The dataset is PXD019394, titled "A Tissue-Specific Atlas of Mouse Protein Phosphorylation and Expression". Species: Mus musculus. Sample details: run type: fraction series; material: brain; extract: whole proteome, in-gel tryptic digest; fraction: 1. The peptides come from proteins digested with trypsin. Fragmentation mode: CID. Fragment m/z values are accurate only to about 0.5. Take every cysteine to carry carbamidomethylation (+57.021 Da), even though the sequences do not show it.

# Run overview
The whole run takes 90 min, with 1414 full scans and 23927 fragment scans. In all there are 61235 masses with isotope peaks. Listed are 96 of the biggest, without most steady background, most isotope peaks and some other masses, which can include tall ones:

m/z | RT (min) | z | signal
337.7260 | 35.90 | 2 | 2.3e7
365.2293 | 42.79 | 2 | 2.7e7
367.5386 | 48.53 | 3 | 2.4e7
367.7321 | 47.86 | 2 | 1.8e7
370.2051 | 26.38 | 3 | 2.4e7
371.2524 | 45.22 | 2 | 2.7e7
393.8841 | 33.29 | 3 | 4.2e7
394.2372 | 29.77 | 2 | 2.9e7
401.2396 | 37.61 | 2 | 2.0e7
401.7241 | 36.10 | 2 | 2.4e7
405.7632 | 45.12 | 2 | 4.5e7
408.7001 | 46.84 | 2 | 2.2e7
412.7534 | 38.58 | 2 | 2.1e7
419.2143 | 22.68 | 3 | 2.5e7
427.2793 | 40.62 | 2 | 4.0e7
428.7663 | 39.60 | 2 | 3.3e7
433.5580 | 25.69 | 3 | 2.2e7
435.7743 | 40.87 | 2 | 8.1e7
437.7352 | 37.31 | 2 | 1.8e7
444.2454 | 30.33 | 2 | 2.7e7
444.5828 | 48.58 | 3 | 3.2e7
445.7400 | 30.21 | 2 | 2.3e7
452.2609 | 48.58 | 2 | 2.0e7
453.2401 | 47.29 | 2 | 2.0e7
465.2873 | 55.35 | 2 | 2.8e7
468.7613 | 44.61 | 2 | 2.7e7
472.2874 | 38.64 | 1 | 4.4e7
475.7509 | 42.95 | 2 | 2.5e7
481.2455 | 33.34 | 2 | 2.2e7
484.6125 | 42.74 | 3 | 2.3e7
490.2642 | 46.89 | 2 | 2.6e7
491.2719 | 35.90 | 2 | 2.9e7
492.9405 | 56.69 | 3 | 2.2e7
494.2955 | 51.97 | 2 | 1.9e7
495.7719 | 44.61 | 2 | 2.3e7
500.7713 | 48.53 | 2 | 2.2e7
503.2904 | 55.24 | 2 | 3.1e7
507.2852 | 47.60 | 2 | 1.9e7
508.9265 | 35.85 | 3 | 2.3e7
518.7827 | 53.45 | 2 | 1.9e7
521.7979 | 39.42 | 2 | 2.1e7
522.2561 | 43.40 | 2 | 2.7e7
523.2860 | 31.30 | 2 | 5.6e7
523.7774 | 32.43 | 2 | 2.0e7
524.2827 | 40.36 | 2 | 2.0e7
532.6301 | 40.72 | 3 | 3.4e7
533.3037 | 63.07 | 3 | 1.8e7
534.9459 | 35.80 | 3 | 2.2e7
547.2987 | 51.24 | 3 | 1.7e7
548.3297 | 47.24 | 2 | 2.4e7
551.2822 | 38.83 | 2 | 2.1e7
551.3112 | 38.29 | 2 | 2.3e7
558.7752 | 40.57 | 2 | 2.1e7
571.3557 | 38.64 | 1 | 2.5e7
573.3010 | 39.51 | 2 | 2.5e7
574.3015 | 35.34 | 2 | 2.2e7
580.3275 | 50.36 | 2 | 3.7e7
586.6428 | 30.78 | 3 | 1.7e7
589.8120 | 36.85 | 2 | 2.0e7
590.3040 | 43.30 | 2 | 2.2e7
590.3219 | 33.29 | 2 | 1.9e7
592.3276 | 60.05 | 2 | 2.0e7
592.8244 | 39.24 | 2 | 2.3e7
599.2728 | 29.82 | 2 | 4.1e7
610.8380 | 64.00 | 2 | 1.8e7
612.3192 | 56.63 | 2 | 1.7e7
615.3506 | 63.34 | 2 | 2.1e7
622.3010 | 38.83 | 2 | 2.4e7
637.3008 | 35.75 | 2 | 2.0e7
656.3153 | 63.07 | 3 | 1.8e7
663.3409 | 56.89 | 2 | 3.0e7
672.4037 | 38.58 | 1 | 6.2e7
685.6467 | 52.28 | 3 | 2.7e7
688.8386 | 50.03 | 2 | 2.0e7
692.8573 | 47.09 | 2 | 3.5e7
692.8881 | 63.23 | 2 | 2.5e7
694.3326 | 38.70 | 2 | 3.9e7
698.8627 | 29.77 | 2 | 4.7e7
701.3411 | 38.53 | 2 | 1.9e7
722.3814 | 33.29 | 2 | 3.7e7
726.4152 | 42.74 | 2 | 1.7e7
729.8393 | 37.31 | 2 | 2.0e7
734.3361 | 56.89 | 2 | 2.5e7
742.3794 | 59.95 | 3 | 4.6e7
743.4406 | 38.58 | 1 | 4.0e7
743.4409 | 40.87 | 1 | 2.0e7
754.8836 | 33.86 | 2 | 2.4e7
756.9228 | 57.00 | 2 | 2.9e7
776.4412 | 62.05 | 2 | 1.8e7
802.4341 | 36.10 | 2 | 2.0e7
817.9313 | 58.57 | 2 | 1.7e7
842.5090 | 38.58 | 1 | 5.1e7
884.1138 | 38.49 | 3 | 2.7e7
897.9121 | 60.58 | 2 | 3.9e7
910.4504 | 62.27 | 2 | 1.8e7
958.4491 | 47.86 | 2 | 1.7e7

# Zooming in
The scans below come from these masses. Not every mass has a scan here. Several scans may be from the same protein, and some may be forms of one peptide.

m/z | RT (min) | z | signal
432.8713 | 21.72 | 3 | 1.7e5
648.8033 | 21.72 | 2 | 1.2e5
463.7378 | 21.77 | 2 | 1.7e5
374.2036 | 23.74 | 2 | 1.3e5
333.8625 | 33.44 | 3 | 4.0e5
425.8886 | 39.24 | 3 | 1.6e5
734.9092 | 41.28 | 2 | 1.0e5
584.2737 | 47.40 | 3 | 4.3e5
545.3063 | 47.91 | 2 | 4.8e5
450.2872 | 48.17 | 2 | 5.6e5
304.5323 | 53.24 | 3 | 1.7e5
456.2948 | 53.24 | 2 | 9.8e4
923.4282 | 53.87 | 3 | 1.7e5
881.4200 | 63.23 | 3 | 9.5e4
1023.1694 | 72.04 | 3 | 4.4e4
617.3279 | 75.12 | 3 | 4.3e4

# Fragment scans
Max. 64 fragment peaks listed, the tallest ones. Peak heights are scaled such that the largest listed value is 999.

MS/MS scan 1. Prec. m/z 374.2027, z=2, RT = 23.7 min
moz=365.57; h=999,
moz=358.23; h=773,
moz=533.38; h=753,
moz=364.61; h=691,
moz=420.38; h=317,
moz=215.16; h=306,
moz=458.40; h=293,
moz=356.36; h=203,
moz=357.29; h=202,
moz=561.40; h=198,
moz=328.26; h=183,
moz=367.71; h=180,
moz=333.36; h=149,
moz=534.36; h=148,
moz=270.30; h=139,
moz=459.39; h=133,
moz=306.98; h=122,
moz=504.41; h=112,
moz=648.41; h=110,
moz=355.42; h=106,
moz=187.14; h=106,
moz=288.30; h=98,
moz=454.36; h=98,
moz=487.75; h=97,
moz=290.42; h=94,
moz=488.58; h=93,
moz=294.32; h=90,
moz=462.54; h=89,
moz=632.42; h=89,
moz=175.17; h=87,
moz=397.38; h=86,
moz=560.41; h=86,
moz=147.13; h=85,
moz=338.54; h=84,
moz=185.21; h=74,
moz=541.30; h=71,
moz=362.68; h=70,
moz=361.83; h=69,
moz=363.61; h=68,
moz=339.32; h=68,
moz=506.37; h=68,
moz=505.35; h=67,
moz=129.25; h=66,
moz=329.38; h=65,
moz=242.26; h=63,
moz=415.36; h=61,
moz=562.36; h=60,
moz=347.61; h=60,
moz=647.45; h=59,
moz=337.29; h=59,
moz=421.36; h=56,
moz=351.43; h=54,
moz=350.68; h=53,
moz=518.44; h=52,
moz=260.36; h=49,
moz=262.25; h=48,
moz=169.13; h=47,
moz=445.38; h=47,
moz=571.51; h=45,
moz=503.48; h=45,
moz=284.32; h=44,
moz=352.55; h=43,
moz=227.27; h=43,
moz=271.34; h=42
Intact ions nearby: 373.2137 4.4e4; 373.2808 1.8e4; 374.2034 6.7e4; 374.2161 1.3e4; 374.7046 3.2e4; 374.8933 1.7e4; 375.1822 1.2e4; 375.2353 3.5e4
Top hit: VDLSASR (confidence 0.99)
Source protein: Lysosomal-trafficking regulator (Lyst, P97412)
Labelled peaks:
moz=365.57; h=999; label=parent-H2O^2,
moz=358.23; h=773; label=?,
moz=533.38; h=753; label=y_5,
moz=364.61; h=691; label=?,
moz=420.38; h=317; label=y_4,
moz=215.16; h=306; label=b_2,
moz=458.40; h=293; label=?,
moz=356.36; h=203; label=?,
moz=357.29; h=202; label=?,
moz=561.40; h=198; label=?,
moz=328.26; h=183; label=b_3,
moz=367.71; h=180; label=?,
moz=333.36; h=149; label=y_3,
moz=534.36; h=148; label=y_5 iso1,
moz=270.30; h=139; label=?,
moz=459.39; h=133; label=?,
moz=306.98; h=122; label=?,
moz=504.41; h=112; label=?,
moz=648.41; h=110; label=y_6,
moz=355.42; h=106; label=?,
moz=187.14; h=106; label=a_2,
moz=288.30; h=98; label=?,
moz=454.36; h=98; label=?,
moz=487.75; h=97; label=?,
moz=290.42; h=94; label=?,
moz=488.58; h=93; label=?,
moz=294.32; h=90; label=?,
moz=462.54; h=89; label=?,
moz=632.42; h=89; label=?,
moz=175.17; h=87; label=y_1,
moz=397.38; h=86; label=?,
moz=560.41; h=86; label=?,
moz=147.13; h=85; label=?,
moz=338.54; h=84; label=?,
moz=185.21; h=74; label=?,
moz=541.30; h=71; label=?,
moz=362.68; h=70; label=?,
moz=361.83; h=69; label=?,
moz=363.61; h=68; label=?,
moz=339.32; h=68; label=?,
moz=506.37; h=68; label=?,
moz=505.35; h=67; label=?,
moz=129.25; h=66; label=?,
moz=329.38; h=65; label=?,
moz=242.26; h=63; label=?,
moz=415.36; h=61; label=b_4,
moz=562.36; h=60; label=?,
moz=347.61; h=60; label=?,
moz=647.45; h=59; label=?,
moz=337.29; h=59; label=?,
moz=421.36; h=56; label=y_4 iso1,
moz=351.43; h=54; label=?,
moz=350.68; h=53; label=?,
moz=518.44; h=52; label=?,
moz=260.36; h=49; label=?,
moz=262.25; h=48; label=y_2,
moz=169.13; h=47; label=?,
moz=445.38; h=47; label=?,
moz=571.51; h=45; label=?,
moz=503.48; h=45; label=?,
moz=284.32; h=44; label=?,
moz=352.55; h=43; label=?,
moz=227.27; h=43; label=?,
moz=271.34; h=42; label=?

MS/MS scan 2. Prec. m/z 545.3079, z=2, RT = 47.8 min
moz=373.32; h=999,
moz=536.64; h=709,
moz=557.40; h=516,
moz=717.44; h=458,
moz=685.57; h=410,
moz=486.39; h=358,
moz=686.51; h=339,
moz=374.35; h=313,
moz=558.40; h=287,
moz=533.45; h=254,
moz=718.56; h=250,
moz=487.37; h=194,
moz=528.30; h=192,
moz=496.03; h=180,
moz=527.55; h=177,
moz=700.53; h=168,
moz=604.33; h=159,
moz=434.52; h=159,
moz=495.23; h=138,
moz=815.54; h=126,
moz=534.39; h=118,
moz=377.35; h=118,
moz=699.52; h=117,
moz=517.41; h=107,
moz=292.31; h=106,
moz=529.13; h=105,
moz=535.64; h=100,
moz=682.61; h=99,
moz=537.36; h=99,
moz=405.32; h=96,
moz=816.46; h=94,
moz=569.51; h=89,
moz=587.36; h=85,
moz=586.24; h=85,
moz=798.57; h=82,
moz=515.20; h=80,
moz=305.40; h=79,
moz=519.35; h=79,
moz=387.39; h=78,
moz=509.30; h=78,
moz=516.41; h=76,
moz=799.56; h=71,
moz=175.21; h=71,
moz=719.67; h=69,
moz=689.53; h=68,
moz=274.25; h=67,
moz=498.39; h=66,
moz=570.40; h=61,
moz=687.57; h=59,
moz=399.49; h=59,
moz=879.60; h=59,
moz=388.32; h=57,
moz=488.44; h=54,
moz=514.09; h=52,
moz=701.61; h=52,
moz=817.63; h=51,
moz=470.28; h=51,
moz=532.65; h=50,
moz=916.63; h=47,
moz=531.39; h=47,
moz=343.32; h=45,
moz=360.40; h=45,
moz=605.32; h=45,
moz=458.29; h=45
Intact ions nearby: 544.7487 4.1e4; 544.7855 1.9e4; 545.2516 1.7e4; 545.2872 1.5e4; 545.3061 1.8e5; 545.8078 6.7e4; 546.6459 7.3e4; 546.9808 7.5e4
Top hit: FGSLQALPTR (confidence 0.99)
Source protein: Lysosomal-trafficking regulator (Lyst, P97412)
Labelled peaks:
moz=373.32; h=999; label=y_3,
moz=536.64; h=709; label=parent-H2O^2,
moz=557.40; h=516; label=y_5,
moz=717.44; h=458; label=b_7,
moz=685.57; h=410; label=y_6,
moz=486.39; h=358; label=y_4,
moz=686.51; h=339; label=?,
moz=374.35; h=313; label=y_3 iso1,
moz=558.40; h=287; label=?,
moz=533.45; h=254; label=b_5,
moz=718.56; h=250; label=b_7 iso1,
moz=487.37; h=194; label=?,
moz=528.30; h=192; label=?,
moz=496.03; h=180; label=?,
moz=527.55; h=177; label=?,
moz=700.53; h=168; label=b_7-NH3,
moz=604.33; h=159; label=b_6,
moz=434.52; h=159; label=y_8-H2O^2,
moz=495.23; h=138; label=?,
moz=815.54; h=126; label=?,
moz=534.39; h=118; label=b_5 iso1,
moz=377.35; h=118; label=a_4,
moz=699.52; h=117; label=b_7-H2O,
moz=517.41; h=107; label=?,
moz=292.31; h=106; label=b_3,
moz=529.13; h=105; label=?,
moz=535.64; h=100; label=?,
moz=682.61; h=99; label=?,
moz=537.36; h=99; label=?,
moz=405.32; h=96; label=b_4,
moz=816.46; h=94; label=?,
moz=569.51; h=89; label=?,
moz=587.36; h=85; label=b_6-NH3,
moz=586.24; h=85; label=?,
moz=798.57; h=82; label=y_7,
moz=515.20; h=80; label=?,
moz=305.40; h=79; label=?,
moz=519.35; h=79; label=?,
moz=387.39; h=78; label=b_4-H2O,
moz=509.30; h=78; label=?,
moz=516.41; h=76; label=?,
moz=799.56; h=71; label=?,
moz=175.21; h=71; label=y_1,
moz=719.67; h=69; label=?,
moz=689.53; h=68; label=a_7,
moz=274.25; h=67; label=b_3-H2O,
moz=498.39; h=66; label=?,
moz=570.40; h=61; label=?,
moz=687.57; h=59; label=?,
moz=399.49; h=59; label=?,
moz=879.60; h=59; label=?,
moz=388.32; h=57; label=?,
moz=488.44; h=54; label=?,
moz=514.09; h=52; label=?,
moz=701.61; h=52; label=b_7-NH3 iso1,
moz=817.63; h=51; label=?,
moz=470.28; h=51; label=?,
moz=532.65; h=50; label=?,
moz=916.63; h=47; label=?,
moz=531.39; h=47; label=?,
moz=343.32; h=45; label=y_6^2,
moz=360.40; h=45; label=?,
moz=605.32; h=45; label=b_6 iso1,
moz=458.29; h=45; label=?

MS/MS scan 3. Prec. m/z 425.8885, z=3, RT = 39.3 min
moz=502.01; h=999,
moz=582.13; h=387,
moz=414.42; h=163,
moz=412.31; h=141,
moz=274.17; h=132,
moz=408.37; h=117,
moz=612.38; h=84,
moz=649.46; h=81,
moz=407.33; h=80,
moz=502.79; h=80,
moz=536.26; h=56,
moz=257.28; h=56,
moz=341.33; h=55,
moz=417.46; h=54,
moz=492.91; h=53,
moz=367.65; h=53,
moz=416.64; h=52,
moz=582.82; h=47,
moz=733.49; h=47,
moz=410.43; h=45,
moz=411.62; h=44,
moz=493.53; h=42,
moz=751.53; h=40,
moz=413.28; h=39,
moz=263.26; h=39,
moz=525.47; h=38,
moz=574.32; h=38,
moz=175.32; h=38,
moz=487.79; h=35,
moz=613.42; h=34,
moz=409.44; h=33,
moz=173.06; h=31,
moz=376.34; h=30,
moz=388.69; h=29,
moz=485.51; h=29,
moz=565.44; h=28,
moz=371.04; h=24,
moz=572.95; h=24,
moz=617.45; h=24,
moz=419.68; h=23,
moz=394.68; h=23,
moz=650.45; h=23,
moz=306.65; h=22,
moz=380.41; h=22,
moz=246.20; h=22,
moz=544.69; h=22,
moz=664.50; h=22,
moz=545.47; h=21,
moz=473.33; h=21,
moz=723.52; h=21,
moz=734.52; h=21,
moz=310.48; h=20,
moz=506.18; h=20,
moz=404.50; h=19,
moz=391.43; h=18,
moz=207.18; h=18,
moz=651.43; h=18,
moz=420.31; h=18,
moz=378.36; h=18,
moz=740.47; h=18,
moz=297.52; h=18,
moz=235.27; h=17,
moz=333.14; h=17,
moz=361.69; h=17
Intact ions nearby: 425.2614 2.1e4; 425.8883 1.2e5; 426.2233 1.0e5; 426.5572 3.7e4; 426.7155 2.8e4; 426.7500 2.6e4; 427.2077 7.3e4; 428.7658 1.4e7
Top hit: LCYVQSLAGHK (confidence 0.99)
Source protein: Lysosomal-trafficking regulator (Lyst, P97412)
Labelled peaks:
moz=502.01; h=999; label=y_9^2,
moz=582.13; h=387; label=y_10^2,
moz=414.42; h=163; label=?,
moz=412.31; h=141; label=y_4,
moz=274.17; h=132; label=b_2,
moz=408.37; h=117; label=?,
moz=612.38; h=84; label=y_6,
moz=649.46; h=81; label=?,
moz=407.33; h=80; label=?,
moz=502.79; h=80; label=?,
moz=536.26; h=56; label=b_4,
moz=257.28; h=56; label=?,
moz=341.33; h=55; label=y_3,
moz=417.46; h=54; label=?,
moz=492.91; h=53; label=?,
moz=367.65; h=53; label=?,
moz=416.64; h=52; label=?,
moz=582.82; h=47; label=?,
moz=733.49; h=47; label=?,
moz=410.43; h=45; label=?,
moz=411.62; h=44; label=?,
moz=493.53; h=42; label=?,
moz=751.53; h=40; label=?,
moz=413.28; h=39; label=y_4 iso1,
moz=263.26; h=39; label=y_5^2,
moz=525.47; h=38; label=?,
moz=574.32; h=38; label=?,
moz=175.32; h=38; label=?,
moz=487.79; h=35; label=?,
moz=613.42; h=34; label=y_6 iso1,
moz=409.44; h=33; label=?,
moz=173.06; h=31; label=?,
moz=376.34; h=30; label=?,
moz=388.69; h=29; label=?,
moz=485.51; h=29; label=?,
moz=565.44; h=28; label=?,
moz=371.04; h=24; label=?,
moz=572.95; h=24; label=?,
moz=617.45; h=24; label=?,
moz=419.68; h=23; label=?,
moz=394.68; h=23; label=?,
moz=650.45; h=23; label=?,
moz=306.65; h=22; label=?,
moz=380.41; h=22; label=?,
moz=246.20; h=22; label=a_2,
moz=544.69; h=22; label=?,
moz=664.50; h=22; label=?,
moz=545.47; h=21; label=?,
moz=473.33; h=21; label=?,
moz=723.52; h=21; label=?,
moz=734.52; h=21; label=?,
moz=310.48; h=20; label=?,
moz=506.18; h=20; label=?,
moz=404.50; h=19; label=?,
moz=391.43; h=18; label=?,
moz=207.18; h=18; label=?,
moz=651.43; h=18; label=?,
moz=420.31; h=18; label=?,
moz=378.36; h=18; label=?,
moz=740.47; h=18; label=y_7,
moz=297.52; h=18; label=?,
moz=235.27; h=17; label=?,
moz=333.14; h=17; label=?,
moz=361.69; h=17; label=?

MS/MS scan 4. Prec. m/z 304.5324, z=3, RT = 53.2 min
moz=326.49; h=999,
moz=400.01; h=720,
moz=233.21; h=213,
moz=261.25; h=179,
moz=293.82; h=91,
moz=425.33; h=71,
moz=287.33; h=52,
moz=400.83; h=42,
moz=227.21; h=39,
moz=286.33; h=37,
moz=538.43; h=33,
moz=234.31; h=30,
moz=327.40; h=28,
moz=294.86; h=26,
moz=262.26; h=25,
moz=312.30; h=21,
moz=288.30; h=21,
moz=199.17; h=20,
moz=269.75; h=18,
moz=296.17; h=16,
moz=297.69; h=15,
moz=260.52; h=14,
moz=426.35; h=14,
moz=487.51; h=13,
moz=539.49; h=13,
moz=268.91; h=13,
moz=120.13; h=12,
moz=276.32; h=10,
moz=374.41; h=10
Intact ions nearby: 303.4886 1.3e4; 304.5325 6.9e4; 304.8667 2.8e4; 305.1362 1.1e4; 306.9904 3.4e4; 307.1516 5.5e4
Top hit: LFILIHR (confidence 0.99)
Source protein: Lysosomal-trafficking regulator (Lyst, P97412)
Labelled peaks:
moz=326.49; h=999; label=y_5^2,
moz=400.01; h=720; label=y_6^2,
moz=233.21; h=213; label=a_2,
moz=261.25; h=179; label=b_2,
moz=293.82; h=91; label=?,
moz=425.33; h=71; label=y_3,
moz=287.33; h=52; label=?,
moz=400.83; h=42; label=?,
moz=227.21; h=39; label=?,
moz=286.33; h=37; label=?,
moz=538.43; h=33; label=y_4,
moz=234.31; h=30; label=?,
moz=327.40; h=28; label=?,
moz=294.86; h=26; label=?,
moz=262.26; h=25; label=?,
moz=312.30; h=21; label=y_2,
moz=288.30; h=21; label=?,
moz=199.17; h=20; label=?,
moz=269.75; h=18; label=?,
moz=296.17; h=16; label=?,
moz=297.69; h=15; label=?,
moz=260.52; h=14; label=?,
moz=426.35; h=14; label=y_3 iso1,
moz=487.51; h=13; label=?,
moz=539.49; h=13; label=y_4 iso1,
moz=268.91; h=13; label=?,
moz=120.13; h=12; label=?,
moz=276.32; h=10; label=?,
moz=374.41; h=10; label=?

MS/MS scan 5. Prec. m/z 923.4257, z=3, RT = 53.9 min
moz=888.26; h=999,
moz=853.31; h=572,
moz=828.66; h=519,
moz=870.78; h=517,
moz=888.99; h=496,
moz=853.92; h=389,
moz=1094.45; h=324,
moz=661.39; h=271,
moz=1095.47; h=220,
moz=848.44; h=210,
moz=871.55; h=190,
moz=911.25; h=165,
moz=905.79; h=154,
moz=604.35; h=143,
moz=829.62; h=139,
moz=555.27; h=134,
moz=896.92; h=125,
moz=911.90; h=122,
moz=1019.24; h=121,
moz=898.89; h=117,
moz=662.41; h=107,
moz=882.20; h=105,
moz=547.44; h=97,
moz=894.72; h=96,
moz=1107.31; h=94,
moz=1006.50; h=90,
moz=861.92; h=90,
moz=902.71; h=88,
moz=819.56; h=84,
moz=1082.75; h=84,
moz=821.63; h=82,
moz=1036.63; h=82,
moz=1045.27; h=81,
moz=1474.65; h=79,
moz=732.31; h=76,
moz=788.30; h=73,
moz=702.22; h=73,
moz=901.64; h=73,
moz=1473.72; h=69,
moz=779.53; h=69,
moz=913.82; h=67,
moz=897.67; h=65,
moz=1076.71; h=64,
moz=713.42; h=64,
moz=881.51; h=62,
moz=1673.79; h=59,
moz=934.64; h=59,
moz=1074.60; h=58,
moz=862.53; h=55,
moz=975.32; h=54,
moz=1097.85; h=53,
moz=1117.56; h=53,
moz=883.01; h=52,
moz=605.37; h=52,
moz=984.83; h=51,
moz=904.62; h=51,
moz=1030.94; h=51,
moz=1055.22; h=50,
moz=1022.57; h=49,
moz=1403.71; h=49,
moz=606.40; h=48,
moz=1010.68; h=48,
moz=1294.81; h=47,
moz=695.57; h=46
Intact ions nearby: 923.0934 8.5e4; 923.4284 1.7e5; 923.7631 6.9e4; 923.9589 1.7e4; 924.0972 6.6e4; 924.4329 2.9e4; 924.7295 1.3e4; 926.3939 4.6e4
Top hit: SPVTAVSASETSGDIATVCDSAGGGSDLR as its M+1 isotope (confidence 0.90)
Source protein: Lysosomal-trafficking regulator (Lyst, P97412)
Labelled peaks:
moz=888.26; h=999; label=?,
moz=853.31; h=572; label=?,
moz=828.66; h=519; label=b_18-H2O^2,
moz=870.78; h=517; label=?,
moz=888.99; h=496; label=?,
moz=853.92; h=389; label=?,
moz=1094.45; h=324; label=y_11,
moz=661.39; h=271; label=y_7,
moz=1095.47; h=220; label=y_11 iso1,
moz=848.44; h=210; label=?,
moz=871.55; h=190; label=?,
moz=911.25; h=165; label=?,
moz=905.79; h=154; label=?,
moz=604.35; h=143; label=y_6,
moz=829.62; h=139; label=?,
moz=555.27; h=134; label=b_6,
moz=896.92; h=125; label=?,
moz=911.90; h=122; label=?,
moz=1019.24; h=121; label=?,
moz=898.89; h=117; label=?,
moz=662.41; h=107; label=y_7 iso1,
moz=882.20; h=105; label=?,
moz=547.44; h=97; label=y_5,
moz=894.72; h=96; label=?,
moz=1107.31; h=94; label=y_23^2,
moz=1006.50; h=90; label=?,
moz=861.92; h=90; label=?,
moz=902.71; h=88; label=?,
moz=819.56; h=84; label=y_9,
moz=1082.75; h=84; label=b_23^2,
moz=821.63; h=82; label=?,
moz=1036.63; h=82; label=?,
moz=1045.27; h=81; label=b_22-H2O^2,
moz=1474.65; h=79; label=b_16 iso1,
moz=732.31; h=76; label=y_8,
moz=788.30; h=73; label=?,
moz=702.22; h=73; label=?,
moz=901.64; h=73; label=?,
moz=1473.72; h=69; label=b_16,
moz=779.53; h=69; label=?,
moz=913.82; h=67; label=?,
moz=897.67; h=65; label=?,
moz=1076.71; h=64; label=?,
moz=713.42; h=64; label=b_8,
moz=881.51; h=62; label=?,
moz=1673.79; h=59; label=b_18,
moz=934.64; h=59; label=?,
moz=1074.60; h=58; label=?,
moz=862.53; h=55; label=?,
moz=975.32; h=54; label=?,
moz=1097.85; h=53; label=?,
moz=1117.56; h=53; label=b_12,
moz=883.01; h=52; label=?,
moz=605.37; h=52; label=y_6 iso1,
moz=984.83; h=51; label=?,
moz=904.62; h=51; label=?,
moz=1030.94; h=51; label=?,
moz=1055.22; h=50; label=?,
moz=1022.57; h=49; label=?,
moz=1403.71; h=49; label=?,
moz=606.40; h=48; label=?,
moz=1010.68; h=48; label=?,
moz=1294.81; h=47; label=?,
moz=695.57; h=46; label=?

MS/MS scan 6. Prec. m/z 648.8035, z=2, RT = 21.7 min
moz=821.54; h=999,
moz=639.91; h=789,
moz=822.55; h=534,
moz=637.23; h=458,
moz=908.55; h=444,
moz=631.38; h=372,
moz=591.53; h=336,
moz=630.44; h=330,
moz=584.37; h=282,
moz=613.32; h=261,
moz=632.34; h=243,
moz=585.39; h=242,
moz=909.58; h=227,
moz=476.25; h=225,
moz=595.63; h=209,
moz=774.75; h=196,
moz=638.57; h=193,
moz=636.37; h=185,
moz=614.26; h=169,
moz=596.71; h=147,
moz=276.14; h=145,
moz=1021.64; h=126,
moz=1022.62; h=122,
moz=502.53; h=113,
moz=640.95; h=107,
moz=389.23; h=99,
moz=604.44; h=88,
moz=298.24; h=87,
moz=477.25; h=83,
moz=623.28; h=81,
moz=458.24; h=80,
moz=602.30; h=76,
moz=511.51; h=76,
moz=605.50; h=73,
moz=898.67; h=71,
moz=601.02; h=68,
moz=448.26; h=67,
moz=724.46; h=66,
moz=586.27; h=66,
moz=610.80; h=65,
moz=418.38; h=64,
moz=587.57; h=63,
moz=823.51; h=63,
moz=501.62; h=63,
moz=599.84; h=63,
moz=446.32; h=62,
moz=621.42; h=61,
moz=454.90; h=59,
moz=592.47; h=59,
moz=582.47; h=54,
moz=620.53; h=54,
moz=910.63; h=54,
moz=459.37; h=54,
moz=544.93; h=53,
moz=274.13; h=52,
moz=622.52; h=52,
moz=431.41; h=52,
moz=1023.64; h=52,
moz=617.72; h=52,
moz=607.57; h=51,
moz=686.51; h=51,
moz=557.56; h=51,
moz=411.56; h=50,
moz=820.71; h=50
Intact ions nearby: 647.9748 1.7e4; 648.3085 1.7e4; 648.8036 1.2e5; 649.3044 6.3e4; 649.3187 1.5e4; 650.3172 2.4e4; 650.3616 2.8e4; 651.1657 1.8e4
Top hit: DCLSPSPQHGAK (confidence 0.99)
Source protein: Lysosomal-trafficking regulator (Lyst, P97412)
Labelled peaks:
moz=821.54; h=999; label=y_8,
moz=639.91; h=789; label=parent-H2O^2,
moz=822.55; h=534; label=y_8 iso1,
moz=637.23; h=458; label=y_6,
moz=908.55; h=444; label=y_9,
moz=631.38; h=372; label=?,
moz=591.53; h=336; label=y_11^2,
moz=630.44; h=330; label=?,
moz=584.37; h=282; label=?,
moz=613.32; h=261; label=?,
moz=632.34; h=243; label=?,
moz=585.39; h=242; label=?,
moz=909.58; h=227; label=y_9 iso1,
moz=476.25; h=225; label=b_4,
moz=595.63; h=209; label=?,
moz=774.75; h=196; label=?,
moz=638.57; h=193; label=?,
moz=636.37; h=185; label=?,
moz=614.26; h=169; label=?,
moz=596.71; h=147; label=?,
moz=276.14; h=145; label=b_2,
moz=1021.64; h=126; label=y_10,
moz=1022.62; h=122; label=?,
moz=502.53; h=113; label=y_10-H2O^2,
moz=640.95; h=107; label=?,
moz=389.23; h=99; label=b_3,
moz=604.44; h=88; label=?,
moz=298.24; h=87; label=?,
moz=477.25; h=83; label=b_4 iso1,
moz=623.28; h=81; label=?,
moz=458.24; h=80; label=b_4-H2O,
moz=602.30; h=76; label=?,
moz=511.51; h=76; label=?,
moz=605.50; h=73; label=?,
moz=898.67; h=71; label=?,
moz=601.02; h=68; label=?,
moz=448.26; h=67; label=a_4,
moz=724.46; h=66; label=y_7,
moz=586.27; h=66; label=?,
moz=610.80; h=65; label=?,
moz=418.38; h=64; label=?,
moz=587.57; h=63; label=?,
moz=823.51; h=63; label=?,
moz=501.62; h=63; label=?,
moz=599.84; h=63; label=?,
moz=446.32; h=62; label=?,
moz=621.42; h=61; label=?,
moz=454.90; h=59; label=y_9^2,
moz=592.47; h=59; label=?,
moz=582.47; h=54; label=?,
moz=620.53; h=54; label=?,
moz=910.63; h=54; label=?,
moz=459.37; h=54; label=?,
moz=544.93; h=53; label=?,
moz=274.13; h=52; label=?,
moz=622.52; h=52; label=?,
moz=431.41; h=52; label=?,
moz=1023.64; h=52; label=?,
moz=617.72; h=52; label=?,
moz=607.57; h=51; label=?,
moz=686.51; h=51; label=?,
moz=557.56; h=51; label=?,
moz=411.56; h=50; label=?,
moz=820.71; h=50; label=?

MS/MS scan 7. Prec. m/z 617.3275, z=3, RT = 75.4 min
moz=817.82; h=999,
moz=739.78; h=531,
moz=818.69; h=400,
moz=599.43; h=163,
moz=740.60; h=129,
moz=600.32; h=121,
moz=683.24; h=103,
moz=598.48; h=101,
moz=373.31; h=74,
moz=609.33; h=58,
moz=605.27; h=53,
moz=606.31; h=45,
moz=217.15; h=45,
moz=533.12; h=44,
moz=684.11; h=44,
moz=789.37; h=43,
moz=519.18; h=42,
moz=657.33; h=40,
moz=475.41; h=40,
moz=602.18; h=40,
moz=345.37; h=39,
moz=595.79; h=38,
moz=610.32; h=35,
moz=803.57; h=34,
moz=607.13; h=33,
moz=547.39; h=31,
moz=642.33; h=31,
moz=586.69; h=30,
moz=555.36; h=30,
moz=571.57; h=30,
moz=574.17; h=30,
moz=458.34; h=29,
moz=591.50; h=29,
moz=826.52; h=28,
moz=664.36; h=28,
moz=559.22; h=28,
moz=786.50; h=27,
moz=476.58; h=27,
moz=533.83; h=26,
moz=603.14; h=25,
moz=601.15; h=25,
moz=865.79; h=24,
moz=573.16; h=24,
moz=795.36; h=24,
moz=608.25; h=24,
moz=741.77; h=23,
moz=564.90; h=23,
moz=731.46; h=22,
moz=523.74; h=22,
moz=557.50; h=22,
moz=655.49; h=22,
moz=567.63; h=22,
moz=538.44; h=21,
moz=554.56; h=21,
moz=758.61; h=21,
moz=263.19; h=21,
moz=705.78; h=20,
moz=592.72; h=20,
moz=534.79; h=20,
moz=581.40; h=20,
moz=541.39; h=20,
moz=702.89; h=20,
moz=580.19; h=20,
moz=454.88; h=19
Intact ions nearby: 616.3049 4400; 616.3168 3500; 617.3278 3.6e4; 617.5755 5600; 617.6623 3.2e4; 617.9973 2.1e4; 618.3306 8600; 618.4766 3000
Top hit: SEGVLRPPLSYLFEDK (confidence 0.99)
Source protein: Lysosomal-trafficking regulator (Lyst, P97412)
Labelled peaks:
moz=817.82; h=999; label=y_14^2,
moz=739.78; h=531; label=y_12^2,
moz=818.69; h=400; label=?,
moz=599.43; h=163; label=?,
moz=740.60; h=129; label=?,
moz=600.32; h=121; label=?,
moz=683.24; h=103; label=y_11^2,
moz=598.48; h=101; label=?,
moz=373.31; h=74; label=?,
moz=609.33; h=58; label=?,
moz=605.27; h=53; label=?,
moz=606.31; h=45; label=?,
moz=217.15; h=45; label=b_2,
moz=533.12; h=44; label=?,
moz=684.11; h=44; label=?,
moz=789.37; h=43; label=?,
moz=519.18; h=42; label=?,
moz=657.33; h=40; label=?,
moz=475.41; h=40; label=?,
moz=602.18; h=40; label=?,
moz=345.37; h=39; label=?,
moz=595.79; h=38; label=?,
moz=610.32; h=35; label=?,
moz=803.57; h=34; label=?,
moz=607.13; h=33; label=?,
moz=547.39; h=31; label=?,
moz=642.33; h=31; label=b_6,
moz=586.69; h=30; label=?,
moz=555.36; h=30; label=?,
moz=571.57; h=30; label=?,
moz=574.17; h=30; label=?,
moz=458.34; h=29; label=?,
moz=591.50; h=29; label=?,
moz=826.52; h=28; label=?,
moz=664.36; h=28; label=?,
moz=559.22; h=28; label=?,
moz=786.50; h=27; label=?,
moz=476.58; h=27; label=?,
moz=533.83; h=26; label=?,
moz=603.14; h=25; label=?,
moz=601.15; h=25; label=?,
moz=865.79; h=24; label=?,
moz=573.16; h=24; label=?,
moz=795.36; h=24; label=?,
moz=608.25; h=24; label=?,
moz=741.77; h=23; label=?,
moz=564.90; h=23; label=?,
moz=731.46; h=22; label=?,
moz=523.74; h=22; label=?,
moz=557.50; h=22; label=?,
moz=655.49; h=22; label=?,
moz=567.63; h=22; label=?,
moz=538.44; h=21; label=y_4,
moz=554.56; h=21; label=?,
moz=758.61; h=21; label=?,
moz=263.19; h=21; label=?,
moz=705.78; h=20; label=?,
moz=592.72; h=20; label=?,
moz=534.79; h=20; label=?,
moz=581.40; h=20; label=?,
moz=541.39; h=20; label=?,
moz=702.89; h=20; label=?,
moz=580.19; h=20; label=?,
moz=454.88; h=19; label=?

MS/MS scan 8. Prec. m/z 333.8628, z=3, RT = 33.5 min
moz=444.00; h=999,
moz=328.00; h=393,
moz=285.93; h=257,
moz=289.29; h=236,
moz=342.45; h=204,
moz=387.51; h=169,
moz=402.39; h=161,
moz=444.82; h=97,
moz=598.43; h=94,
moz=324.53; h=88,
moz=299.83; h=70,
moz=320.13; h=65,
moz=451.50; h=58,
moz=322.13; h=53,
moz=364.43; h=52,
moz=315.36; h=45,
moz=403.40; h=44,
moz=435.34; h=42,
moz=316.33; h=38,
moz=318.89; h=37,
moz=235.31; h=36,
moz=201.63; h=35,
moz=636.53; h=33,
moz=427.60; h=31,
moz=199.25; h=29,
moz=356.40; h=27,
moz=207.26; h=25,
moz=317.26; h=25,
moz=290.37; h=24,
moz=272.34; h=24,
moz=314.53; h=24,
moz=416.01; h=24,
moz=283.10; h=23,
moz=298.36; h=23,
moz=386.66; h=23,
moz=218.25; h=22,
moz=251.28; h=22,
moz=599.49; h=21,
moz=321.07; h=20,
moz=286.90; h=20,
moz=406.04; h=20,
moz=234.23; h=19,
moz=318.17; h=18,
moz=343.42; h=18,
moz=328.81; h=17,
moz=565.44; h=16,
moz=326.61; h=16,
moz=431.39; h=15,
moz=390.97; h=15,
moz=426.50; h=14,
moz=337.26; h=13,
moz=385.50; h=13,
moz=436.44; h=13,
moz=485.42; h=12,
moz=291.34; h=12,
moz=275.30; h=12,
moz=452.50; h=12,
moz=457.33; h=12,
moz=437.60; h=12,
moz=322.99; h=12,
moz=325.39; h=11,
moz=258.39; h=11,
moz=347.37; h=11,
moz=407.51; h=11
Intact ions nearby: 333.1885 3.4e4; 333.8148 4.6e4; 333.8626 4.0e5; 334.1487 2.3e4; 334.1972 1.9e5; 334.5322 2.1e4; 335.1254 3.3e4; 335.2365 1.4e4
Top hit: LLHAYINR (confidence 0.99)
Source protein: Lysosomal-trafficking regulator (Lyst, P97412)
Labelled peaks:
moz=444.00; h=999; label=y_7^2,
moz=328.00; h=393; label=parent-H2O^3,
moz=285.93; h=257; label=?,
moz=289.29; h=236; label=y_2,
moz=342.45; h=204; label=?,
moz=387.51; h=169; label=y_6^2,
moz=402.39; h=161; label=y_3,
moz=444.82; h=97; label=?,
moz=598.43; h=94; label=b_5,
moz=324.53; h=88; label=?,
moz=299.83; h=70; label=b_5^2,
moz=320.13; h=65; label=?,
moz=451.50; h=58; label=?,
moz=322.13; h=53; label=?,
moz=364.43; h=52; label=b_3,
moz=315.36; h=45; label=?,
moz=403.40; h=44; label=y_3 iso1,
moz=435.34; h=42; label=b_4,
moz=316.33; h=38; label=?,
moz=318.89; h=37; label=y_5^2,
moz=235.31; h=36; label=?,
moz=201.63; h=35; label=?,
moz=636.53; h=33; label=y_5,
moz=427.60; h=31; label=?,
moz=199.25; h=29; label=a_2,
moz=356.40; h=27; label=b_6^2,
moz=207.26; h=25; label=?,
moz=317.26; h=25; label=?,
moz=290.37; h=24; label=?,
moz=272.34; h=24; label=?,
moz=314.53; h=24; label=?,
moz=416.01; h=24; label=?,
moz=283.10; h=23; label=?,
moz=298.36; h=23; label=?,
moz=386.66; h=23; label=?,
moz=218.25; h=22; label=b_4^2,
moz=251.28; h=22; label=?,
moz=599.49; h=21; label=b_5 iso1,
moz=321.07; h=20; label=?,
moz=286.90; h=20; label=?,
moz=406.04; h=20; label=?,
moz=234.23; h=19; label=?,
moz=318.17; h=18; label=?,
moz=343.42; h=18; label=?,
moz=328.81; h=17; label=?,
moz=565.44; h=16; label=?,
moz=326.61; h=16; label=?,
moz=431.39; h=15; label=?,
moz=390.97; h=15; label=?,
moz=426.50; h=14; label=?,
moz=337.26; h=13; label=?,
moz=385.50; h=13; label=?,
moz=436.44; h=13; label=b_4 iso1,
moz=485.42; h=12; label=?,
moz=291.34; h=12; label=?,
moz=275.30; h=12; label=?,
moz=452.50; h=12; label=?,
moz=457.33; h=12; label=?,
moz=437.60; h=12; label=?,
moz=322.99; h=12; label=?,
moz=325.39; h=11; label=?,
moz=258.39; h=11; label=?,
moz=347.37; h=11; label=?,
moz=407.51; h=11; label=?

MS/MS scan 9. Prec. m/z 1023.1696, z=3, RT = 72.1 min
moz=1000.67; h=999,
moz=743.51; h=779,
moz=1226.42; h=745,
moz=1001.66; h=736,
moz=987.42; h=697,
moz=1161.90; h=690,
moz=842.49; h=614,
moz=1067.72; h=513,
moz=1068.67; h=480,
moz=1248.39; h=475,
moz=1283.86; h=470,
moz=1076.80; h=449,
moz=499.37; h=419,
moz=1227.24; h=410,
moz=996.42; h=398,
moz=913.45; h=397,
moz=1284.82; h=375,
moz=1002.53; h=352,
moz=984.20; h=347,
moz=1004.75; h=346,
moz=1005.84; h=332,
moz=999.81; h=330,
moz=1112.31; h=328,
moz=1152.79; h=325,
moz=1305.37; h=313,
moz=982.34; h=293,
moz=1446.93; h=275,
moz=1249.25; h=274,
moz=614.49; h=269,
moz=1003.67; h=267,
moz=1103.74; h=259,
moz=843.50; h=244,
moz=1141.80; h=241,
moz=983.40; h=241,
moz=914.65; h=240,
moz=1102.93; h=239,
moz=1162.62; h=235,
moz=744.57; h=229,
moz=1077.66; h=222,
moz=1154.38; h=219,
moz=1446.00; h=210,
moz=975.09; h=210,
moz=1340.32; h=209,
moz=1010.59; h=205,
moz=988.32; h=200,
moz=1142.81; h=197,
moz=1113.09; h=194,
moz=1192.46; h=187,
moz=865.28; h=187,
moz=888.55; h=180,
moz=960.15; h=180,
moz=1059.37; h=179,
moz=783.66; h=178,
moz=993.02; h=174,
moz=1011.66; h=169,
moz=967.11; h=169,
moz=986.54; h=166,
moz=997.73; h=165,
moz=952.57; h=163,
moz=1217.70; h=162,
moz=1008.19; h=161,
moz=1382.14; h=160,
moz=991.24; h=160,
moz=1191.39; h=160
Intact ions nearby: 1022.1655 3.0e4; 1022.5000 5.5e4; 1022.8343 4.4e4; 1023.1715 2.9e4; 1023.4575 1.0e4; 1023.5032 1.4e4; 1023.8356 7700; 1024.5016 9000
Top hit: ASVQAIN(+0.98)VFHPATYFGM(+15.99)DVSAVEDPVQR as its M+2 isotope (confidence 0.45) or ASVQAINVFHPATYFGM(+15.99)DVSAVEDPVQR as its M+3 isotope (confidence 0.35) or ASVQ(+0.98)AINVFHPATYFGM(+15.99)DVSAVEDPVQR as its M+2 isotope (confidence 0.10)
Either deamidation, or the instrument picked a heavier isotope.
Source protein: Lysosomal-trafficking regulator (Lyst, P97412)
Labelled peaks, assuming the first:
moz=1000.67; h=999; label=y_9,
moz=743.51; h=779; label=y_6,
moz=1226.42; h=745; label=b_23^2,
moz=1001.66; h=736; label=y_9 iso1,
moz=987.42; h=697; label=?,
moz=1161.90; h=690; label=b_22^2,
moz=842.49; h=614; label=y_7,
moz=1067.72; h=513; label=?,
moz=1068.67; h=480; label=?,
moz=1248.39; h=475; label=?,
moz=1283.86; h=470; label=?,
moz=1076.80; h=449; label=?,
moz=499.37; h=419; label=y_4,
moz=1227.24; h=410; label=?,
moz=996.42; h=398; label=?,
moz=913.45; h=397; label=y_8,
moz=1284.82; h=375; label=?,
moz=1002.53; h=352; label=?,
moz=984.20; h=347; label=b_18^2,
moz=1004.75; h=346; label=?,
moz=1005.84; h=332; label=?,
moz=999.81; h=330; label=y_18^2,
moz=1112.31; h=328; label=?,
moz=1152.79; h=325; label=?,
moz=1305.37; h=313; label=y_23^2,
moz=982.34; h=293; label=?,
moz=1446.93; h=275; label=?,
moz=1249.25; h=274; label=?,
moz=614.49; h=269; label=y_5,
moz=1003.67; h=267; label=?,
moz=1103.74; h=259; label=b_21-H2O^2,
moz=843.50; h=244; label=y_7 iso1,
moz=1141.80; h=241; label=y_20^2,
moz=983.40; h=241; label=?,
moz=914.65; h=240; label=y_8 iso1,
moz=1102.93; h=239; label=?,
moz=1162.62; h=235; label=?,
moz=744.57; h=229; label=y_6 iso1,
moz=1077.66; h=222; label=?,
moz=1154.38; h=219; label=?,
moz=1446.00; h=210; label=?,
moz=975.09; h=210; label=b_18-H2O^2,
moz=1340.32; h=209; label=?,
moz=1010.59; h=205; label=?,
moz=988.32; h=200; label=?,
moz=1142.81; h=197; label=?,
moz=1113.09; h=194; label=?,
moz=1192.46; h=187; label=?,
moz=865.28; h=187; label=y_15^2,
moz=888.55; h=180; label=?,
moz=960.15; h=180; label=?,
moz=1059.37; h=179; label=?,
moz=783.66; h=178; label=y_14^2,
moz=993.02; h=174; label=?,
moz=1011.66; h=169; label=?,
moz=967.11; h=169; label=?,
moz=986.54; h=166; label=?,
moz=997.73; h=165; label=?,
moz=952.57; h=163; label=?,
moz=1217.70; h=162; label=b_23-H2O^2,
moz=1008.19; h=161; label=?,
moz=1382.14; h=160; label=b_26^2,
moz=991.24; h=160; label=?,
moz=1191.39; h=160; label=y_21^2

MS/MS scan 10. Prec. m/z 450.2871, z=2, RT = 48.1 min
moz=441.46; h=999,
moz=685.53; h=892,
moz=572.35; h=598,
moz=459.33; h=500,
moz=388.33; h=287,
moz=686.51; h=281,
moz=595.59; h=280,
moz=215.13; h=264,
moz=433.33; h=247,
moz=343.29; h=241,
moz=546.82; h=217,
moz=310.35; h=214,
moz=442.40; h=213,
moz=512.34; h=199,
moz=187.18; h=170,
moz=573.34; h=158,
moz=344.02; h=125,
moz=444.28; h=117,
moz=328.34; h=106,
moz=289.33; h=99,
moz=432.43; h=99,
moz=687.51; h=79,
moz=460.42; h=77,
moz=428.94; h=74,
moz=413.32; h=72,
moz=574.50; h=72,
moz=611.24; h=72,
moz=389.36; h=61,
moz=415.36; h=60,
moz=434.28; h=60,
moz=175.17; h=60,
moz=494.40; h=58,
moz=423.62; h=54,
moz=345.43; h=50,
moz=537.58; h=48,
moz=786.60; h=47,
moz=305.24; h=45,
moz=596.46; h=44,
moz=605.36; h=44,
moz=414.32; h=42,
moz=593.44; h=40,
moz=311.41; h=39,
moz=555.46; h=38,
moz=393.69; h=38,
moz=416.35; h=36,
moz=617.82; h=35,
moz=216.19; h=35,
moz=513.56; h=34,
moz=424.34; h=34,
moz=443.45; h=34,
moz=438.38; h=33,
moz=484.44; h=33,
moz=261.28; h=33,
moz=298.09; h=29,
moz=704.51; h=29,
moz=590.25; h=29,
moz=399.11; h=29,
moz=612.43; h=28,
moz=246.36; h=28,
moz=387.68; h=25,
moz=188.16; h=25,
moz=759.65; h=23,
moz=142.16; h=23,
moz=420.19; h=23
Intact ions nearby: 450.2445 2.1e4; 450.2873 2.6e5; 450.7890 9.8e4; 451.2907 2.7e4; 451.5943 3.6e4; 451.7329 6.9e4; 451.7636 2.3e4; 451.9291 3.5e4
Top hit: LTILAVNR (confidence 0.99)
Source protein: Lysosomal-trafficking regulator (Lyst, P97412)
Labelled peaks:
moz=441.46; h=999; label=?,
moz=685.53; h=892; label=y_6,
moz=572.35; h=598; label=y_5,
moz=459.33; h=500; label=y_4,
moz=388.33; h=287; label=y_3,
moz=686.51; h=281; label=y_6 iso1,
moz=595.59; h=280; label=?,
moz=215.13; h=264; label=b_2,
moz=433.33; h=247; label=?,
moz=343.29; h=241; label=y_6^2,
moz=546.82; h=217; label=?,
moz=310.35; h=214; label=b_3-H2O,
moz=442.40; h=213; label=?,
moz=512.34; h=199; label=b_5,
moz=187.18; h=170; label=a_2,
moz=573.34; h=158; label=y_5 iso1,
moz=344.02; h=125; label=?,
moz=444.28; h=117; label=?,
moz=328.34; h=106; label=b_3,
moz=289.33; h=99; label=y_2,
moz=432.43; h=99; label=?,
moz=687.51; h=79; label=?,
moz=460.42; h=77; label=y_4 iso1,
moz=428.94; h=74; label=?,
moz=413.32; h=72; label=?,
moz=574.50; h=72; label=?,
moz=611.24; h=72; label=?,
moz=389.36; h=61; label=y_3 iso1,
moz=415.36; h=60; label=?,
moz=434.28; h=60; label=?,
moz=175.17; h=60; label=y_1,
moz=494.40; h=58; label=b_5-H2O,
moz=423.62; h=54; label=?,
moz=345.43; h=50; label=?,
moz=537.58; h=48; label=?,
moz=786.60; h=47; label=y_7,
moz=305.24; h=45; label=?,
moz=596.46; h=44; label=?,
moz=605.36; h=44; label=?,
moz=414.32; h=42; label=?,
moz=593.44; h=40; label=b_6-H2O,
moz=311.41; h=39; label=?,
moz=555.46; h=38; label=y_5-NH3,
moz=393.69; h=38; label=?,
moz=416.35; h=36; label=?,
moz=617.82; h=35; label=?,
moz=216.19; h=35; label=?,
moz=513.56; h=34; label=?,
moz=424.34; h=34; label=?,
moz=443.45; h=34; label=?,
moz=438.38; h=33; label=?,
moz=484.44; h=33; label=?,
moz=261.28; h=33; label=?,
moz=298.09; h=29; label=?,
moz=704.51; h=29; label=?,
moz=590.25; h=29; label=?,
moz=399.11; h=29; label=?,
moz=612.43; h=28; label=?,
moz=246.36; h=28; label=?,
moz=387.68; h=25; label=?,
moz=188.16; h=25; label=?,
moz=759.65; h=23; label=?,
moz=142.16; h=23; label=?,
moz=420.19; h=23; label=?

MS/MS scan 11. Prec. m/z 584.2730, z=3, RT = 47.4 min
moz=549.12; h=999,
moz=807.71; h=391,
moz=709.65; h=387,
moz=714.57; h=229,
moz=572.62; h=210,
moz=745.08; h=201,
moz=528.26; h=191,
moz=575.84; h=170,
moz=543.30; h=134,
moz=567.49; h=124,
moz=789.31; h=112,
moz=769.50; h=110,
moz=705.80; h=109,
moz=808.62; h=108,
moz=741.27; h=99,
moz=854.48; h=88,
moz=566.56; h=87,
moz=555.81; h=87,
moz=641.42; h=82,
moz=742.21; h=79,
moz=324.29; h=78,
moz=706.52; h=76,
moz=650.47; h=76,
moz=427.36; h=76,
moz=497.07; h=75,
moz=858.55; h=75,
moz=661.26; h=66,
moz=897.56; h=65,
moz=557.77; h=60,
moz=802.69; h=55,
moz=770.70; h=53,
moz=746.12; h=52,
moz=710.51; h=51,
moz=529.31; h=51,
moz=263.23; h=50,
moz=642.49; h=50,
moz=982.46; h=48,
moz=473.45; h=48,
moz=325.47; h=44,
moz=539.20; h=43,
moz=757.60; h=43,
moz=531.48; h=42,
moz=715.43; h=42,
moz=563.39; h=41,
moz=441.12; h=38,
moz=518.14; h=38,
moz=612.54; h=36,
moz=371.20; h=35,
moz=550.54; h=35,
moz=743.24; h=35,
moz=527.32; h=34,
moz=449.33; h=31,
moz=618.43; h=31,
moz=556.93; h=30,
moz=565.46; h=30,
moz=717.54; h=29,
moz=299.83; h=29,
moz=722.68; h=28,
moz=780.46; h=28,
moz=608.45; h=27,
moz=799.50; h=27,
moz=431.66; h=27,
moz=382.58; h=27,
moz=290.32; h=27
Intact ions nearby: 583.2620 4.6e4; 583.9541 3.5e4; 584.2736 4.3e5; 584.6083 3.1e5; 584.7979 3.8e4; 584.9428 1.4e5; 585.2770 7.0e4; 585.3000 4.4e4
Top hit: HWQECIQQLTHDR (confidence 0.99)
Source protein: Lysosomal-trafficking regulator (Lyst, P97412)
Labelled peaks:
moz=549.12; h=999; label=?,
moz=807.71; h=391; label=y_12^2,
moz=709.65; h=387; label=?,
moz=714.57; h=229; label=y_11^2,
moz=572.62; h=210; label=?,
moz=745.08; h=201; label=?,
moz=528.26; h=191; label=y_4,
moz=575.84; h=170; label=?,
moz=543.30; h=134; label=?,
moz=567.49; h=124; label=?,
moz=789.31; h=112; label=b_12^2,
moz=769.50; h=110; label=y_6,
moz=705.80; h=109; label=?,
moz=808.62; h=108; label=?,
moz=741.27; h=99; label=b_5,
moz=854.48; h=88; label=b_6,
moz=566.56; h=87; label=?,
moz=555.81; h=87; label=b_8^2,
moz=641.42; h=82; label=y_5,
moz=742.21; h=79; label=?,
moz=324.29; h=78; label=b_2,
moz=706.52; h=76; label=?,
moz=650.47; h=76; label=y_10^2,
moz=427.36; h=76; label=y_3,
moz=497.07; h=75; label=?,
moz=858.55; h=75; label=?,
moz=661.26; h=66; label=?,
moz=897.56; h=65; label=y_7,
moz=557.77; h=60; label=?,
moz=802.69; h=55; label=?,
moz=770.70; h=53; label=?,
moz=746.12; h=52; label=?,
moz=710.51; h=51; label=?,
moz=529.31; h=51; label=y_4 iso1,
moz=263.23; h=50; label=?,
moz=642.49; h=50; label=?,
moz=982.46; h=48; label=b_7,
moz=473.45; h=48; label=?,
moz=325.47; h=44; label=?,
moz=539.20; h=43; label=?,
moz=757.60; h=43; label=?,
moz=531.48; h=42; label=?,
moz=715.43; h=42; label=?,
moz=563.39; h=41; label=?,
moz=441.12; h=38; label=?,
moz=518.14; h=38; label=?,
moz=612.54; h=36; label=b_9^2,
moz=371.20; h=35; label=?,
moz=550.54; h=35; label=?,
moz=743.24; h=35; label=?,
moz=527.32; h=34; label=?,
moz=449.33; h=31; label=y_7^2,
moz=618.43; h=31; label=?,
moz=556.93; h=30; label=?,
moz=565.46; h=30; label=?,
moz=717.54; h=29; label=?,
moz=299.83; h=29; label=?,
moz=722.68; h=28; label=?,
moz=780.46; h=28; label=?,
moz=608.45; h=27; label=?,
moz=799.50; h=27; label=?,
moz=431.66; h=27; label=?,
moz=382.58; h=27; label=?,
moz=290.32; h=27; label=y_2

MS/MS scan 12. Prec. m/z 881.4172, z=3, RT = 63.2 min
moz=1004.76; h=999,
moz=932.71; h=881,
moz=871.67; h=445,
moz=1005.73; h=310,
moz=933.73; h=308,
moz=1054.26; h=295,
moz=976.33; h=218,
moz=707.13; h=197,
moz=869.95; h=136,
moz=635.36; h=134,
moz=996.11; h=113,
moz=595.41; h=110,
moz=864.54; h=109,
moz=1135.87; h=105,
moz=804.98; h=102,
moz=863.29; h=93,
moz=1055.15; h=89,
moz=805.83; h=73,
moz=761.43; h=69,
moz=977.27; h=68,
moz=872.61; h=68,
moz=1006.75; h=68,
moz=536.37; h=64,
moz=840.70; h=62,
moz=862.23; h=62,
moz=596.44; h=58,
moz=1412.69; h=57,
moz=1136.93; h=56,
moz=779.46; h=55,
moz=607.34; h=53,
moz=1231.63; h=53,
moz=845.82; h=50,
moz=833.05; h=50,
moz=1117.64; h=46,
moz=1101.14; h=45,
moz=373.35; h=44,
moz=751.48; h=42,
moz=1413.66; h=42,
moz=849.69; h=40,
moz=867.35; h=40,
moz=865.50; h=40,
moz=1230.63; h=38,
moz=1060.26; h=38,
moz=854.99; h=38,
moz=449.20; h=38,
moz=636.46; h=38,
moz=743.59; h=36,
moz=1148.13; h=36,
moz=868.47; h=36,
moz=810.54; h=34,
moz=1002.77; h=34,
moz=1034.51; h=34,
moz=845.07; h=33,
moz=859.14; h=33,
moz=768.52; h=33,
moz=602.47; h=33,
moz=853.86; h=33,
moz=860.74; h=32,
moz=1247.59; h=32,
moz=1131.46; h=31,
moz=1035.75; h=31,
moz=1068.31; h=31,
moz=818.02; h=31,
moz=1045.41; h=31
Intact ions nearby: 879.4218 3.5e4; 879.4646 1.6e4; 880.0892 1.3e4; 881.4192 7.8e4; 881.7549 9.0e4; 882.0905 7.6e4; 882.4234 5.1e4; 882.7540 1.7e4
Top hit: WGEYVGSPSAPVPVVCFSQPHGER (confidence 0.99)
Source protein: Lysosomal-trafficking regulator (Lyst, P97412)
Labelled peaks:
moz=1004.76; h=999; label=y_19^2,
moz=932.71; h=881; label=y_17^2,
moz=871.67; h=445; label=?,
moz=1005.73; h=310; label=?,
moz=933.73; h=308; label=?,
moz=1054.26; h=295; label=y_20^2,
moz=976.33; h=218; label=y_18^2,
moz=707.13; h=197; label=y_12^2,
moz=869.95; h=136; label=?,
moz=635.36; h=134; label=b_5,
moz=996.11; h=113; label=?,
moz=595.41; h=110; label=y_5,
moz=864.54; h=109; label=?,
moz=1135.87; h=105; label=y_21^2,
moz=804.98; h=102; label=y_14^2,
moz=863.29; h=93; label=?,
moz=1055.15; h=89; label=?,
moz=805.83; h=73; label=?,
moz=761.43; h=69; label=b_7-H2O,
moz=977.27; h=68; label=?,
moz=872.61; h=68; label=?,
moz=1006.75; h=68; label=?,
moz=536.37; h=64; label=b_4,
moz=840.70; h=62; label=y_15^2,
moz=862.23; h=62; label=?,
moz=596.44; h=58; label=?,
moz=1412.69; h=57; label=y_12,
moz=1136.93; h=56; label=?,
moz=779.46; h=55; label=b_7,
moz=607.34; h=53; label=?,
moz=1231.63; h=53; label=?,
moz=845.82; h=50; label=?,
moz=833.05; h=50; label=?,
moz=1117.64; h=46; label=y_9,
moz=1101.14; h=45; label=?,
moz=373.35; h=44; label=b_3,
moz=751.48; h=42; label=?,
moz=1413.66; h=42; label=y_12 iso1,
moz=849.69; h=40; label=?,
moz=867.35; h=40; label=?,
moz=865.50; h=40; label=?,
moz=1230.63; h=38; label=b_12,
moz=1060.26; h=38; label=?,
moz=854.99; h=38; label=?,
moz=449.20; h=38; label=?,
moz=636.46; h=38; label=b_5 iso1,
moz=743.59; h=36; label=?,
moz=1148.13; h=36; label=?,
moz=868.47; h=36; label=?,
moz=810.54; h=34; label=y_7,
moz=1002.77; h=34; label=?,
moz=1034.51; h=34; label=b_10,
moz=845.07; h=33; label=?,
moz=859.14; h=33; label=?,
moz=768.52; h=33; label=?,
moz=602.47; h=33; label=?,
moz=853.86; h=33; label=?,
moz=860.74; h=32; label=?,
moz=1247.59; h=32; label=?,
moz=1131.46; h=31; label=b_11,
moz=1035.75; h=31; label=?,
moz=1068.31; h=31; label=?,
moz=818.02; h=31; label=?,
moz=1045.41; h=31; label=?

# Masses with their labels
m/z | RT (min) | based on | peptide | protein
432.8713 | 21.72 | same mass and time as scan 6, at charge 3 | DCLSPSPQHGAK | Lyst
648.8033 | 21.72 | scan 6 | DCLSPSPQHGAK | Lyst
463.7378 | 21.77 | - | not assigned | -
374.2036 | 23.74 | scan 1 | VDLSASR | Lyst
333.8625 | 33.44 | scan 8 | LLHAYINR | Lyst
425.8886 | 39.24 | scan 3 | LCYVQSLAGHK | Lyst
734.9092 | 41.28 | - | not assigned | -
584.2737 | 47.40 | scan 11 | HWQECIQQLTHDR | Lyst
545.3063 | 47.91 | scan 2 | FGSLQALPTR | Lyst
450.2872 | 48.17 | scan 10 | LTILAVNR | Lyst
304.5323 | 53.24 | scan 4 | LFILIHR | Lyst
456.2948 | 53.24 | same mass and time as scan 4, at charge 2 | LFILIHR | Lyst
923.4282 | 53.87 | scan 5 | SPVTAVSASETSGDIATVCDSAGGGSDLR as its M+1 isotope | Lyst
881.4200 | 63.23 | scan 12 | WGEYVGSPSAPVPVVCFSQPHGER | Lyst
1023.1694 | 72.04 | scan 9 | ASVQAIN(+0.98)VFHPATYFGM(+15.99)DVSAVEDPVQR as its M+2 isotope (uncertain) | Lyst
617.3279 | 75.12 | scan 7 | SEGVLRPPLSYLFEDK | Lyst

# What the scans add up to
- Scans 1, 2, 3, 4, 5, 6, 7, 8, 9, 10, 11 and 12: 12 peptides of Lysosomal-trafficking regulator (Lyst, P97412). These scans cover residues 2344-2351, 2633-2640, 2766-2777, 2902-2921, 2968-2983, 3323-3329, 3357-3384, 3456-3489 and 3635-3674 of its 3788 residues.